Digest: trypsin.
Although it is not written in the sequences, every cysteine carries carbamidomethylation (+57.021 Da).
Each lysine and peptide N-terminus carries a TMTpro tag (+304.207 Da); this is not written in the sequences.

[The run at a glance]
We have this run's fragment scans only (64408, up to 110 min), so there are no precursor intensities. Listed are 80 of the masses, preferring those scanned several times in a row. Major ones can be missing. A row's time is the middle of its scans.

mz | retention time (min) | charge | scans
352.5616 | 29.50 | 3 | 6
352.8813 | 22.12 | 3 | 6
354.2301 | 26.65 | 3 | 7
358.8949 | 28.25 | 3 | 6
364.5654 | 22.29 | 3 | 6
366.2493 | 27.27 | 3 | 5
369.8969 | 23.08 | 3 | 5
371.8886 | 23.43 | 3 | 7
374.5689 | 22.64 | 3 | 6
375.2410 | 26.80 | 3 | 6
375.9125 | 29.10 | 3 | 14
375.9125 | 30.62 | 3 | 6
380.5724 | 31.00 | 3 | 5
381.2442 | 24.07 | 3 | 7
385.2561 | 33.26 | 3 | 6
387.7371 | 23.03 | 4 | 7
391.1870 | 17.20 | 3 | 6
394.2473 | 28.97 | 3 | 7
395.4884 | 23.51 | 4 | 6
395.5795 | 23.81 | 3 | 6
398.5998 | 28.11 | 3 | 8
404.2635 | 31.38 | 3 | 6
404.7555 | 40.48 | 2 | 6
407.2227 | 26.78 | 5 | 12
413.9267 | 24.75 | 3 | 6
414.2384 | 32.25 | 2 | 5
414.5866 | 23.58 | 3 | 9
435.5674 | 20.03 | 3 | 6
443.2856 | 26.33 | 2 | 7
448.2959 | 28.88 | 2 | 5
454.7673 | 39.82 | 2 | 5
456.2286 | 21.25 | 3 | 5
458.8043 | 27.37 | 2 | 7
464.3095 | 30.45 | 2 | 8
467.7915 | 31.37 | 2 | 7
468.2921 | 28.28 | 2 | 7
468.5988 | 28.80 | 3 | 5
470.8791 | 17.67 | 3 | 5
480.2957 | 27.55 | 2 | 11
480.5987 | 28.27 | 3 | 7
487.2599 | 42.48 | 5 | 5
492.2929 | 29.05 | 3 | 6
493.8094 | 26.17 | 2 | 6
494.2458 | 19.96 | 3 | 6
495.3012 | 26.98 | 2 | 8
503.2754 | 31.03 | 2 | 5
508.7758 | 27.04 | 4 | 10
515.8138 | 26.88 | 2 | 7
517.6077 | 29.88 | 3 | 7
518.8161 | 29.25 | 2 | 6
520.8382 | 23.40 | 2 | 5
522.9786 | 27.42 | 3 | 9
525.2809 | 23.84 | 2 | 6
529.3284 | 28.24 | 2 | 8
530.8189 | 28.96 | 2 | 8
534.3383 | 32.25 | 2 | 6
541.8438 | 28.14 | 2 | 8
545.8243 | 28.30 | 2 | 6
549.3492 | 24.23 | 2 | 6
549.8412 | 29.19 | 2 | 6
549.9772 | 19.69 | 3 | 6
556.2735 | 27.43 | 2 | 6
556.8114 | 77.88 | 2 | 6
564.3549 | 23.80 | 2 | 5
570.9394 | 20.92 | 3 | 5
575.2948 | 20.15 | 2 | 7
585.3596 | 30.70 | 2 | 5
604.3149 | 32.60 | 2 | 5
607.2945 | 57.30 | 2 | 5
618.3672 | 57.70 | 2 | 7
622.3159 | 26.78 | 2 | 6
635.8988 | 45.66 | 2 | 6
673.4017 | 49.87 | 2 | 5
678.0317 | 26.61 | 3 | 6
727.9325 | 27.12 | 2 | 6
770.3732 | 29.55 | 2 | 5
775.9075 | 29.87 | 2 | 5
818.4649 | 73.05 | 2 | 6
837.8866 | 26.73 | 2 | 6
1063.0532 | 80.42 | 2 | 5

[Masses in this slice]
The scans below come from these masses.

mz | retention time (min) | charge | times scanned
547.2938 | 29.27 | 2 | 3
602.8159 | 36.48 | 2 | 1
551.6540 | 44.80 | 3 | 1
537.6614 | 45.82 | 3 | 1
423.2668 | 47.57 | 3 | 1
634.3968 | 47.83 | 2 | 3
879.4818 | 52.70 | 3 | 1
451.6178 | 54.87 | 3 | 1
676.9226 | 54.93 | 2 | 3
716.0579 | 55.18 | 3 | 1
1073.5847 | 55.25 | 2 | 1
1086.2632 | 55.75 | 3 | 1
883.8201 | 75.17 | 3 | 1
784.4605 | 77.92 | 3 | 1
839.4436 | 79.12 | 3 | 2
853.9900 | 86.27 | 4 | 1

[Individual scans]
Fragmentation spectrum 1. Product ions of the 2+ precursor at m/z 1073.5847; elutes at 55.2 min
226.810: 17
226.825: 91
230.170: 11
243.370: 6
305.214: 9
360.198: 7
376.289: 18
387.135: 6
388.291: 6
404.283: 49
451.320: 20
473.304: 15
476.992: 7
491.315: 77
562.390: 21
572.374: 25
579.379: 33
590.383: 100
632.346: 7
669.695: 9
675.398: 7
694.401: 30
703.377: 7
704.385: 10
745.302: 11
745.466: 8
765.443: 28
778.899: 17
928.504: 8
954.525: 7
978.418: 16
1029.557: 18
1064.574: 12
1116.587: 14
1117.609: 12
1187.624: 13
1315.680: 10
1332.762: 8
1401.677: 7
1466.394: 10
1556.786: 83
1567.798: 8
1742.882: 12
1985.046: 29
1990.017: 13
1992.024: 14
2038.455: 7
Peak labels: 305.214 [tag ion], 376.289 [a1], 404.283 [b1], 451.320 [y1], 473.304 [b2-H2O], 491.315 [b2], 562.390 [a3], 572.374 [b3-H2O], 579.379 [y2], 590.383 [b3], 694.401 [y3], 765.443 [y4], 778.899 [y12(2+)], 928.504 [y5], 1029.557 [y6], 1064.574 [precursor-H2O(2+)], 1116.587 [y7], 1117.609 [b9], 1187.624 [y8], 1315.680 [y9], 1556.786 [y12], 1567.798 [b13], 1742.882 [y14]
Assignment: VSVPGSQASTYADQK
Certainty: confident, 99%
Other candidates: none close

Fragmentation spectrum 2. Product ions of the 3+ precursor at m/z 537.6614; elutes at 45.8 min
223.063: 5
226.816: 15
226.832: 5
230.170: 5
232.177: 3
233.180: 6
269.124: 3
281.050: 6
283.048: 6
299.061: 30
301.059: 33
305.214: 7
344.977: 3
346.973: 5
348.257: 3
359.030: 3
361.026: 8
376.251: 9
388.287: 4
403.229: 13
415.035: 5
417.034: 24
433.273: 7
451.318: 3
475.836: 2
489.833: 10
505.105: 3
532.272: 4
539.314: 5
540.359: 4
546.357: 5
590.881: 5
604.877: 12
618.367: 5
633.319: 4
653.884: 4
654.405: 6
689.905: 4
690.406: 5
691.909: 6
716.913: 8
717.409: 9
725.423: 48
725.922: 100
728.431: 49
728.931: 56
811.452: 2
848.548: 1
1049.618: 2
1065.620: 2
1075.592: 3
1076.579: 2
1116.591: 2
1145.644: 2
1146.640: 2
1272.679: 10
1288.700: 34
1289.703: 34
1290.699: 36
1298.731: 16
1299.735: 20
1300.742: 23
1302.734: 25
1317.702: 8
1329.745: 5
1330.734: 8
Peak labels: 305.214 [tag ion], 348.257 [a1], 376.251 [b1], 403.229 [y3], 433.273 [b2], 489.833 [b4(2+)], 532.272 [y4], 540.359 [b5(2+)], 546.357 [b3], 604.877 [b6(2+)], 618.367 [y8(2+)], 633.319 [y5], 1065.620 [y6]
Assignment: AGLKTEVER
Certainty: probable, 90%
Other candidates: none close

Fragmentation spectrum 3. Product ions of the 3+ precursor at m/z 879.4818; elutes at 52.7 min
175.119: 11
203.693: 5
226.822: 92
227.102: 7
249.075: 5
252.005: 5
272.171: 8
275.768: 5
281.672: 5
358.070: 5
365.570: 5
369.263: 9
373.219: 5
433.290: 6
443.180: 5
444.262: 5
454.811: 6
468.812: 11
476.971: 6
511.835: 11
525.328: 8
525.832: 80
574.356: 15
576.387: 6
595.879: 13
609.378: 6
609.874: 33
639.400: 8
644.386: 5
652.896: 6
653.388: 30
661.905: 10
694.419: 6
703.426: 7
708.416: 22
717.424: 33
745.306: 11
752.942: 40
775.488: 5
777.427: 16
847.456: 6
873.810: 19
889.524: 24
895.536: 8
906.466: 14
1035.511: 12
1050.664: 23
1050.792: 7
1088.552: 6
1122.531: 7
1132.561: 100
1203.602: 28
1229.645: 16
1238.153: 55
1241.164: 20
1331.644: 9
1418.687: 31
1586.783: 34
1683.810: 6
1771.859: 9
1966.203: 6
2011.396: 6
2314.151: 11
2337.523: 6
Peak labels: 175.119 [y1], 227.102 [PE internal], 272.171 [y2], 369.263 [b1(2+)], 373.219 [y3], 433.290 [b2(2+)], 443.180 [PEES internal], 444.262 [y4], 468.812 [b3(2+)], 525.832 [b4(2+)], 574.356 [b5(2+)], 609.874 [b6(2+)], 644.386 [b7-H2O(2+)], 653.388 [b7(2+)], 708.416 [b8-H2O(2+)], 717.424 [b8(2+)], 752.942 [b9(2+)], 777.427 [y7], 873.810 [precursor-NH3(3+)], 906.466 [y8], 1035.511 [y9], 1050.664 [b4], 1132.561 [y10], 1203.602 [y11], 1331.644 [y12], 1418.687 [y13], 1586.783 [y15], 1683.810 [y16-NH3], 1771.859 [y17]
Assignment: KQANPASQAPEESFVATPR
Certainty: confident, 99%
Other candidates: none close

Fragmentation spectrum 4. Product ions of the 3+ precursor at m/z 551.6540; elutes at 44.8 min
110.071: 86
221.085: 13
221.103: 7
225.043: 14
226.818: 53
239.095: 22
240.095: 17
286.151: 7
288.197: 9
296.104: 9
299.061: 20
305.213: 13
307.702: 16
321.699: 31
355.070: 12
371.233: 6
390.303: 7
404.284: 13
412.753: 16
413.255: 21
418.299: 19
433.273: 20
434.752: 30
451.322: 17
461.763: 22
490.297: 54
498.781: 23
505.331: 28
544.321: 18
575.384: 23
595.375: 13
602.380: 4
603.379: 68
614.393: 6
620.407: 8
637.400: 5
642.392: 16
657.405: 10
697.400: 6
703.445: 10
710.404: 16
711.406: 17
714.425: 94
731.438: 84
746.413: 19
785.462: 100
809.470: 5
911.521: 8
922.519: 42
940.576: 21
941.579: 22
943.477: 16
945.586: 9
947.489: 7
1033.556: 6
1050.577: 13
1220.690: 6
Peak labels: 110.071 [immonium H], 286.151 [y2-NH3], 305.213 [tag ion], 433.273 [b1], 434.752 [b5(2+)], 461.763 [y8(2+)], 490.297 [b2], 498.781 [b7(2+)], 544.321 [y4], 575.384 [a3], 603.379 [b3], 657.405 [y5], 697.400 [y6-NH3], 703.445 [a4], 714.425 [y6], 731.438 [b4], 785.462 [y7], 922.519 [y8], 1033.556 [y9-NH3], 1050.577 [y9], 1220.690 [y11]
Assignment: QGIQHAGLLQQR
Certainty: confident, 99%
Other candidates: none close

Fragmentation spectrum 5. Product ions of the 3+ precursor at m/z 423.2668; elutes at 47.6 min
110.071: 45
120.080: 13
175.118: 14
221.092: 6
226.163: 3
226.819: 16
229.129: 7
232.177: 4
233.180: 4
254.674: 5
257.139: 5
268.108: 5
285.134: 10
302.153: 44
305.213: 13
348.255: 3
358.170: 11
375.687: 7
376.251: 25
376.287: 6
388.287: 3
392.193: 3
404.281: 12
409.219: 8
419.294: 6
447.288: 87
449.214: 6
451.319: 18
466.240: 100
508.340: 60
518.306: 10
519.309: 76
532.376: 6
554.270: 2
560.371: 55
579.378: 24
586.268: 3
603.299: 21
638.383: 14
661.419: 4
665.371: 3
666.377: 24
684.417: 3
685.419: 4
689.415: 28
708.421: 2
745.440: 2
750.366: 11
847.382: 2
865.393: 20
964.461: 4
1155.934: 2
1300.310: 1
Peak labels: 226.163 [y1(2+)], 254.674 [y2(2+)], 305.213 [tag ion], 348.255 [a1], 376.251 [b1], 419.294 [a2], 447.288 [b2], 451.319 [y1], 508.340 [y2], 532.376 [a3], 560.371 [b3], 579.378 [y3], 661.419 [a4], 689.415 [b4], 708.421 [y4]
Assignment: AALEAGK
Certainty: probable, 95%
Other candidates: none close

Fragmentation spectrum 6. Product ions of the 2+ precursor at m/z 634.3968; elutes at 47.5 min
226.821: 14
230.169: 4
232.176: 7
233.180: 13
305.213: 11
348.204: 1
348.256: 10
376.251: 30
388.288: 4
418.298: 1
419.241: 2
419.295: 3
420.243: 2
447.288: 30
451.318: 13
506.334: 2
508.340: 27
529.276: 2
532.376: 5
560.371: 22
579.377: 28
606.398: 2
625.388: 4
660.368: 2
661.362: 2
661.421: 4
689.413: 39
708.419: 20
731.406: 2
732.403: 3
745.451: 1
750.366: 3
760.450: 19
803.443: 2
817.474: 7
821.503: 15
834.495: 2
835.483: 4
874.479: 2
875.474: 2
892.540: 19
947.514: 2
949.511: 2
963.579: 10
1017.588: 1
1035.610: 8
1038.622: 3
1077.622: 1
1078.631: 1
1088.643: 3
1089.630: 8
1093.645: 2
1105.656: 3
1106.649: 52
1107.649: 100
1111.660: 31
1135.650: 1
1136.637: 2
Same neutral mass as scan 5, in a different charge state and at about the same time. Recurring here: scan 5's b1, b2, b3, b4, y1, y2, y3 and y4.
Peak labels: 305.213 [tag ion], 348.256 [a1], 376.251 [b1], 419.295 [a2], 447.288 [b2], 451.318 [y1], 508.340 [y2], 532.376 [a3], 560.371 [b3], 579.377 [y3], 625.388 [precursor-H2O(2+)], 661.421 [a4], 689.413 [b4], 708.419 [y4], 760.450 [b5], 817.474 [b6], 821.503 [y5], 892.540 [y6]
Assignment: AALEAGK
Certainty: confident, 99%
Other candidates: none close

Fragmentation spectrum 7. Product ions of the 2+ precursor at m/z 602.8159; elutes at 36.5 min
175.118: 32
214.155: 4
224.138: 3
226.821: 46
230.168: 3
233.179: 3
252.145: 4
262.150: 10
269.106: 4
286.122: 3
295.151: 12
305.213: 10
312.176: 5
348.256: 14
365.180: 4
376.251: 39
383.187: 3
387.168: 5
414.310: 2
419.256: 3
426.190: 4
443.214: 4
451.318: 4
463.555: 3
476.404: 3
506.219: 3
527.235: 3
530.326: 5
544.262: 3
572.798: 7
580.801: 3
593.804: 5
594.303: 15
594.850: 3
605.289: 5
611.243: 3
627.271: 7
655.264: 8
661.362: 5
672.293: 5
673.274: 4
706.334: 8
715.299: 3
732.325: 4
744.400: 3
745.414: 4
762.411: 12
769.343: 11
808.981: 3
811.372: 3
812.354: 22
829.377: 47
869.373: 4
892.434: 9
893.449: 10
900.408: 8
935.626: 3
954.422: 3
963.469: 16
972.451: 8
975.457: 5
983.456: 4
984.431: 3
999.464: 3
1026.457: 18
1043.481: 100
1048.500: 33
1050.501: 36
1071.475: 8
Peak labels: 175.118 [y1], 286.122 [PGM internal], 295.151 [y2-NH3], 305.213 [tag ion], 312.176 [y2], 348.256 [a1], 376.251 [b1], 387.168 [PGMT internal], 426.190 [y3-NH3], 443.214 [y3], 527.235 [y4-NH3], 530.326 [b3], 544.262 [y4], 593.804 [precursor-H2O(2+)], 594.303 [precursor-NH3(2+)], 655.264 [PGMTMH internal], 661.362 [b4], 715.299 [y6-NH3], 732.325 [y6], 744.400 [b5-H2O], 762.411 [b5], 811.372 [y7-H2O], 812.354 [y7-NH3], 829.377 [y7], 893.449 [b6]
Assignment: APGMTMHR
Certainty: confident, 99%
Other candidates: none close

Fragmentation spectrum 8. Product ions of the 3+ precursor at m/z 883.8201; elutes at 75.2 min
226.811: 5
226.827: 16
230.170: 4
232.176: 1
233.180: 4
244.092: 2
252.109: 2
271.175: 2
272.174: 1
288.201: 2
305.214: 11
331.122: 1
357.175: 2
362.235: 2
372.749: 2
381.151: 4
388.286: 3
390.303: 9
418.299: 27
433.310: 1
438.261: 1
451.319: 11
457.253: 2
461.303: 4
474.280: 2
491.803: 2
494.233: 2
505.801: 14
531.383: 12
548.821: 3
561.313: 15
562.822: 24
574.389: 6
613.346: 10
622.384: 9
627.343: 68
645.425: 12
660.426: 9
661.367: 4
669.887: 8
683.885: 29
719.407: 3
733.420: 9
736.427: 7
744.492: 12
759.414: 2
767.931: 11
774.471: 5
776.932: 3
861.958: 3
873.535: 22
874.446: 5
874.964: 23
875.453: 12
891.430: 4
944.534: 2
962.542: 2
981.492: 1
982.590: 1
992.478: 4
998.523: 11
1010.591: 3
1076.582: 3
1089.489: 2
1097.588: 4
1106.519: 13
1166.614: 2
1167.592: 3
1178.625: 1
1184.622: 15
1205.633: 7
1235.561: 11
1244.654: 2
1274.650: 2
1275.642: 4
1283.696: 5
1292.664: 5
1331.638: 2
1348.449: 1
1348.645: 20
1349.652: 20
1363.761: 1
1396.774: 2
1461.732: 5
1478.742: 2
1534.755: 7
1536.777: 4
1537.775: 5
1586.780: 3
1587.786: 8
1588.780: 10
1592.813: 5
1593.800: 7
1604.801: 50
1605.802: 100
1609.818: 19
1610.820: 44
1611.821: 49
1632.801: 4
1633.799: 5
Peak labels: 305.214 [tag ion], 357.175 [NEL internal], 362.235 [b1], 381.151 [EHN internal], 433.310 [a2], 451.319 [y1], 461.303 [b2], 494.233 [HNEL internal], 505.801 [b7(2+)], 562.822 [b8(2+)], 574.389 [b3], 622.384 [y3], 627.343 [b9(2+)], 645.425 [b4], 683.885 [b10(2+)], 719.407 [y4-NH3], 733.420 [b11(2+)], 736.427 [y4], 744.492 [b5], 767.931 [b12-H2O(2+)], 776.932 [b12(2+)], 873.535 [b6], 981.492 [y6-NH3], 998.523 [y6], 1010.591 [b7], 1097.588 [y7], 1166.614 [y8-H2O], 1167.592 [y8-NH3], 1184.622 [y8], 1283.696 [y9], 1396.774 [y10]
Assignment: GVLAVEHNELVSVDFNGNK
Certainty: confident, 99%
Other candidates: none close
Probable co-eluting peptide: LLENTSNESWLR (2+, m/z 883.47): 288.201 [y2], 474.280 [y3], 531.383 [b2], 561.313 [y4], 660.426 [b3], 774.471 [b4], 891.430 [y7], 962.542 [b6], 992.478 [y8], 1076.582 [b7], 1106.519 [y9], 1205.633 [b8], 1235.561 [y10], 1292.664 [b9], 1348.645 [y11], 1478.742 [b10]

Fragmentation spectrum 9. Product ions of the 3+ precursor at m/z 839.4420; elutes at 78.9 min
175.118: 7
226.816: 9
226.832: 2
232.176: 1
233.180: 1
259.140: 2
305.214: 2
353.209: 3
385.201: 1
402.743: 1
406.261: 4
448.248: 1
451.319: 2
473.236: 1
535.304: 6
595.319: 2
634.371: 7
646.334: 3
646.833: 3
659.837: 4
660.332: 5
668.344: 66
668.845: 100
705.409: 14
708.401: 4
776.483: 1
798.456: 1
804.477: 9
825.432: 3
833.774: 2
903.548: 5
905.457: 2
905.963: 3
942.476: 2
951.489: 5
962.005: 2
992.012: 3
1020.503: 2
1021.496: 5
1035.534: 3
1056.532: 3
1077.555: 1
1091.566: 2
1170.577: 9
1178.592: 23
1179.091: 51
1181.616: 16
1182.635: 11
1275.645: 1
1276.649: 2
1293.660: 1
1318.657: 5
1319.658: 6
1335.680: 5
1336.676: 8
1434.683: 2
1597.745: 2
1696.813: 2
Peak labels: 175.118 [y1], 259.140 [y2-NH3], 305.214 [tag ion], 385.201 [PMR internal], 406.261 [b1], 448.248 [y4], 535.304 [b2], 595.319 [y5], 634.371 [b3], 659.837 [y11-NH3(2+)], 668.344 [y11(2+)], 668.845 [y11(2+) iso1], 705.409 [b4], 708.401 [y6], 776.483 [a5], 804.477 [b5], 903.548 [b6], 951.489 [y8], 1318.657 [y11-NH3], 1319.658 [y11-NH3 iso1], 1335.680 [y11], 1336.676 [y11 iso1]
Assignment: TEVAVVYDPMRNELFTATR
Certainty: confident, 99%
Other candidates: none close

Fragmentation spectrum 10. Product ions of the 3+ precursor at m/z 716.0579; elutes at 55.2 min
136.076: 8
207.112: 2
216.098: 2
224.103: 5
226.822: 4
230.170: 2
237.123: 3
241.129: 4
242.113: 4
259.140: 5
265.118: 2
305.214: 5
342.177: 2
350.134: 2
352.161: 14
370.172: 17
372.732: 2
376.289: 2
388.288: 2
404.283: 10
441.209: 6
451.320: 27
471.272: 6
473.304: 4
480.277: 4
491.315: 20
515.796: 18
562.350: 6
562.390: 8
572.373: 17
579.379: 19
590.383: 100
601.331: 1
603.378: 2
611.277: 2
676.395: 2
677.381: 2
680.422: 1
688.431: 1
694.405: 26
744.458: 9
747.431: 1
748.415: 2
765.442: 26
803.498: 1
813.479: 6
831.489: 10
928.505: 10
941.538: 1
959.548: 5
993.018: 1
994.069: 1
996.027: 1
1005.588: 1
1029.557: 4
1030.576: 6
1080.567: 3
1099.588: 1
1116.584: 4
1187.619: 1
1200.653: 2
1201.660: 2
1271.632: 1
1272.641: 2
Same neutral mass as scan 1, at another charge and at about the same time. Shared peaks include that scan's y1, y2, y3, y4, y5, y6, y7 and y8.
Peak labels: 136.076 [immonium Y], 216.098 [SQ internal], 224.103 [PGS-H2O internal], 237.123 [TY-CO internal], 242.113 [PGS internal], 265.118 [TY internal], 305.214 [tag ion], 350.134 [YAD internal], 370.172 [PGSQ internal], 376.289 [a1], 404.283 [b1], 441.209 [PGSQA internal], 451.320 [y1], 473.304 [b2-H2O], 491.315 [b2], 562.350 [y2-NH3], 562.390 [a3], 572.373 [b3-H2O], 579.379 [y2], 590.383 [b3], 676.395 [y3-H2O], 677.381 [y3-NH3], 694.405 [y3], 744.458 [b5], 747.431 [y4-H2O], 748.415 [y4-NH3], 765.442 [y4], 803.498 [a6], 813.479 [b6-H2O], 831.489 [b6], 928.505 [y5], 941.538 [b7-H2O], 959.548 [b7], 1029.557 [y6], 1030.576 [b8], 1116.584 [y7], 1187.619 [y8], 1200.653 [b10-H2O], 1201.660 [b10-H2O iso1]
Assignment: VSVPGSQASTYADQK
Certainty: confident, 99%
Other candidates: none close

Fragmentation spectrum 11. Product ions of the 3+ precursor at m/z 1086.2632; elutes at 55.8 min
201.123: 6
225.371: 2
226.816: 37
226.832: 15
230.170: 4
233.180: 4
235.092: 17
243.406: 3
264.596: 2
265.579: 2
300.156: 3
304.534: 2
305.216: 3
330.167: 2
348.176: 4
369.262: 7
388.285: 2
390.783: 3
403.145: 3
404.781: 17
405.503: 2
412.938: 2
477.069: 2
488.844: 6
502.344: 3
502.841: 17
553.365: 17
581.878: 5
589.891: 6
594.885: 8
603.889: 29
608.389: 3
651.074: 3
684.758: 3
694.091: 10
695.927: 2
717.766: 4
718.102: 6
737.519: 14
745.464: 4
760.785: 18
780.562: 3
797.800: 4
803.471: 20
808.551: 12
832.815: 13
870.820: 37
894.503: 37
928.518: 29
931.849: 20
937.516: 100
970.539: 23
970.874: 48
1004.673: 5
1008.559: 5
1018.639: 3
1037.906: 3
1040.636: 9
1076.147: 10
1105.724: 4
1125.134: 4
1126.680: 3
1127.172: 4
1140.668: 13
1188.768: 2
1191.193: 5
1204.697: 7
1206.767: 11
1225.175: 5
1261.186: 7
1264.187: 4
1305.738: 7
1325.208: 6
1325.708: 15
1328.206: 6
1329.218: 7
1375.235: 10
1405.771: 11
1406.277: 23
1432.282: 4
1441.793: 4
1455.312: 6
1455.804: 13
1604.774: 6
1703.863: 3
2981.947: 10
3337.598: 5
Peak labels: 235.092 [y2], 300.156 [TTP internal], 305.216 [tag ion], 330.167 [y3-H2O], 348.176 [y3], 369.262 [b1(2+)], 403.145 [SDAE internal], 404.781 [b2(2+)], 502.841 [b4(2+)], 553.365 [b5(2+)], 594.885 [b6-H2O(2+)], 603.889 [b6(2+)], 695.927 [b8(2+)], 737.519 [b1], 780.562 [a2], 808.551 [b2], 1004.673 [b4], 1040.636 [b11(2+)], 1076.147 [b12(2+)], 1105.724 [b5], 1140.668 [b13(2+)], 1188.768 [b6-H2O], 1204.697 [b14(2+)], 1206.767 [b6], 1305.738 [b16(2+)], 1405.771 [b18(2+)], 1406.277 [b18(2+) iso1], 1455.312 [b19(2+)], 1455.804 [b19(2+) iso1]
Assignment: KAPVTTPSKQEAEQSDAEVISE
Certainty: confident, 99%
Other candidates: none close

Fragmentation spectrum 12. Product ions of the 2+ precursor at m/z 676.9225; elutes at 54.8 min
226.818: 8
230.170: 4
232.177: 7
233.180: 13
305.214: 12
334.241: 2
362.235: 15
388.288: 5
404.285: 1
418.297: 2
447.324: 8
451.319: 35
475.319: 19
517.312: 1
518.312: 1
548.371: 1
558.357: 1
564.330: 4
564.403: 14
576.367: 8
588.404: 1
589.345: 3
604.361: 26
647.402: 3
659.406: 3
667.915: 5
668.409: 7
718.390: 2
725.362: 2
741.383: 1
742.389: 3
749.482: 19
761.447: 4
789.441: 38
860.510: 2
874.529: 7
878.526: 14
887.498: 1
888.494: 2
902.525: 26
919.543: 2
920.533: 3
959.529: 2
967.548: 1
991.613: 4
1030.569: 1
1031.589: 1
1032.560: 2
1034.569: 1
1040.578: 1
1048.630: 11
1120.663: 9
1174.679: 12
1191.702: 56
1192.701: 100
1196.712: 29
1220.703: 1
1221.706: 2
Peak labels: 305.214 [tag ion], 334.241 [a1], 362.235 [b1], 447.324 [a2], 451.319 [y1], 475.319 [b2], 564.403 [y2], 576.367 [a3], 604.361 [b3], 667.915 [precursor-H2O(2+)], 668.409 [precursor-NH3(2+)], 749.482 [y4], 761.447 [a5], 789.441 [b5], 860.510 [y5-H2O], 874.529 [a6], 878.526 [y5], 902.525 [b6], 991.613 [y6]
Assignment: GIEANIK
Certainty: probable, 95%
Other candidates: none close

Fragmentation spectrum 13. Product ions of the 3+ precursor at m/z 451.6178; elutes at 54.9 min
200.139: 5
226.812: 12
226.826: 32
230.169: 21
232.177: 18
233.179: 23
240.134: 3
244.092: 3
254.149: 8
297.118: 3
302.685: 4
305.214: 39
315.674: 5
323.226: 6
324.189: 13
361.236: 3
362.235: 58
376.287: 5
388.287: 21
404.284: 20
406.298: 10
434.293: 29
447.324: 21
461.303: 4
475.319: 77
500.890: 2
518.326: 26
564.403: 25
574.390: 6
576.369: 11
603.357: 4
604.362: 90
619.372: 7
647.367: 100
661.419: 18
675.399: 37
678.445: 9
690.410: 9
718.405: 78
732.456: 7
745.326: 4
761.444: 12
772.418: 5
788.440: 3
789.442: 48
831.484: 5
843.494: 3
The same neutral mass as scan 12, at another charge and at about the same time. The peaks in common include that scan's b1, b2, b3, b5 and y2.
Peak labels: 305.214 [tag ion], 362.235 [b1], 434.293 [y1-NH3], 447.324 [a2], 475.319 [b2], 564.403 [y2], 576.369 [a3], 604.362 [b3], 661.419 [y3-NH3], 675.399 [b4], 678.445 [y3], 732.456 [y4-NH3], 761.444 [a5], 772.418 [b5-NH3], 789.442 [b5]
Assignment: GIEANIK
Certainty: probable, 95%
Other candidates: none close

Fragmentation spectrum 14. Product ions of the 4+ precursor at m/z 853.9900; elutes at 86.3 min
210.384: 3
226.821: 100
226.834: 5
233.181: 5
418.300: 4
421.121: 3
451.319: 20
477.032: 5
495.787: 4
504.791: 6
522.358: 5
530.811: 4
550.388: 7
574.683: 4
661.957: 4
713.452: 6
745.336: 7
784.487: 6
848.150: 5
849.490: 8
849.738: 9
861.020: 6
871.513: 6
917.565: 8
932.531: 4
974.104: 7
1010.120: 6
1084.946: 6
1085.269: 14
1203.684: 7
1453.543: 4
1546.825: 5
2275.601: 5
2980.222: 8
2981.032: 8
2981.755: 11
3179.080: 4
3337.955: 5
Peak labels: 418.300 [b1], 451.319 [y1], 495.787 [y6-H2O(2+)], 504.791 [y6(2+)], 550.388 [y2], 713.452 [y3], 784.487 [y4], 848.150 [b17(3+)], 849.490 [precursor-H2O(4+)], 849.738 [precursor-NH3(4+)], 861.020 [b10(2+)], 871.513 [y5], 917.565 [b11(2+)], 974.104 [b12(2+)]
Assignment: LLETEGIKEVLIAEEEHSAYVK
Certainty: probable, 90%
Other candidates: none close

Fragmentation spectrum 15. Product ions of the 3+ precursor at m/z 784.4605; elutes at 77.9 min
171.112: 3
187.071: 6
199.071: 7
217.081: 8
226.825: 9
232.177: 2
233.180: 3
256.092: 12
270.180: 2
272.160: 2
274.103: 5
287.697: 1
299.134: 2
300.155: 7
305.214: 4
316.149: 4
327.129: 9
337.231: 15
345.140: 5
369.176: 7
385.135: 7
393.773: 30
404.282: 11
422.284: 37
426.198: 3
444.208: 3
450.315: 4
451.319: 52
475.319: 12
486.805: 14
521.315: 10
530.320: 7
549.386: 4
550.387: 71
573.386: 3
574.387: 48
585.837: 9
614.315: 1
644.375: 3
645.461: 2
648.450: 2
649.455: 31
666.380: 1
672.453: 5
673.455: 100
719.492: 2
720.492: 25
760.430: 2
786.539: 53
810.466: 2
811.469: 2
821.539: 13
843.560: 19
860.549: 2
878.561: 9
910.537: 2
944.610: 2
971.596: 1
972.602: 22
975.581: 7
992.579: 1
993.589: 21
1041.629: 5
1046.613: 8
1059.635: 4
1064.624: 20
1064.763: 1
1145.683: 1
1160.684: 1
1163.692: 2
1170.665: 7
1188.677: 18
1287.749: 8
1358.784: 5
Peak labels: 171.112 [AV internal], 187.071 [GE internal], 199.071 [ES-H2O internal], 217.081 [ES internal], 256.092 [GES-H2O internal], 270.180 [AVV internal], 272.160 [TAV internal], 274.103 [GES internal], 300.155 [LGE internal], 305.214 [tag ion], 316.149 [SEV internal], 345.140 [AN[Deamidated]GT internal], 404.282 [b1], 451.319 [y1], 475.319 [b2], 550.387 [y2], 574.387 [b3], 645.461 [a4], 649.455 [y3], 673.455 [b4], 720.492 [y4], 786.539 [b5], 821.539 [y5], 843.560 [b6], 860.549 [y6-H2O], 878.561 [y6], 944.610 [a7], 972.602 [b7], 975.581 [y7-H2O], 993.589 [y7], 1041.629 [b8-H2O], 1046.613 [y8-H2O], 1059.635 [b8], 1064.624 [y8], 1145.683 [y9-H2O], 1160.684 [a9], 1163.692 [y9], 1170.665 [b9-H2O], 1188.677 [b9], 1287.749 [b10], 1358.784 [b11]
Assignment: VAVVLGESEVAN[Deamidated]GTAVVK
Certainty: confident, 99%
Other candidates: none close

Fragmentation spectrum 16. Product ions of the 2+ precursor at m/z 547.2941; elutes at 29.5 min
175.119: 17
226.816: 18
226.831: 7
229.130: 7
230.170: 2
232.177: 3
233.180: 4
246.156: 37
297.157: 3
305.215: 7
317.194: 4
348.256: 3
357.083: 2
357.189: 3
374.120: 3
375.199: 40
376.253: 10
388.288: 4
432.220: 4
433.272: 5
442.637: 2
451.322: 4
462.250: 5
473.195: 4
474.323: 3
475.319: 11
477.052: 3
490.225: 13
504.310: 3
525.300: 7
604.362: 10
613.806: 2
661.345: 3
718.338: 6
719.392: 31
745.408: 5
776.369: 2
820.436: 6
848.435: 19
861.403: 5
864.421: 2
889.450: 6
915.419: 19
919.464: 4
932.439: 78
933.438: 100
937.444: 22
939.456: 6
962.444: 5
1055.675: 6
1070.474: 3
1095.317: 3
Peak labels: 175.119 [y1], 229.130 [y2-NH3], 246.156 [y2], 305.215 [tag ion], 348.256 [a1], 357.189 [y3-H2O], 374.120 [EDE internal], 375.199 [y3], 376.253 [b1], 473.195 [y4-NH3], 475.319 [b2], 490.225 [y4], 604.362 [b3], 718.338 [y6], 719.392 [b4], 820.436 [a5], 848.435 [b5], 919.464 [b6]
Assignment: AVEDEAR
Certainty: confident, 99%
Other candidates: none close

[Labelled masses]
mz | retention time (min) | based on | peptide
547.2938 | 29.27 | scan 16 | AVEDEAR
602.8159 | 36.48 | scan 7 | APGMTMHR
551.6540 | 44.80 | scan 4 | QGIQHAGLLQQR
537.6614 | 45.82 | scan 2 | AGLKTEVER
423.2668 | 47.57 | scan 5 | AALEAGK
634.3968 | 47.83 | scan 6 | AALEAGK
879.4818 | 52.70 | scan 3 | KQANPASQAPEESFVATPR
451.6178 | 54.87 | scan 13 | GIEANIK
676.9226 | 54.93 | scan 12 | GIEANIK
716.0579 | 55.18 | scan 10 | VSVPGSQASTYADQK
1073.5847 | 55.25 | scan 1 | VSVPGSQASTYADQK
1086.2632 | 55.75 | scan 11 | KAPVTTPSKQEAEQSDAEVISE
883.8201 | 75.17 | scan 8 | GVLAVEHNELVSVDFNGNK
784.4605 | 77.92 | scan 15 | VAVVLGESEVAN[Deamidated]GTAVVK
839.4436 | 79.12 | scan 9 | TEVAVVYDPMRNELFTATR
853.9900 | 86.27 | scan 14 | LLETEGIKEVLIAEEEHSAYVK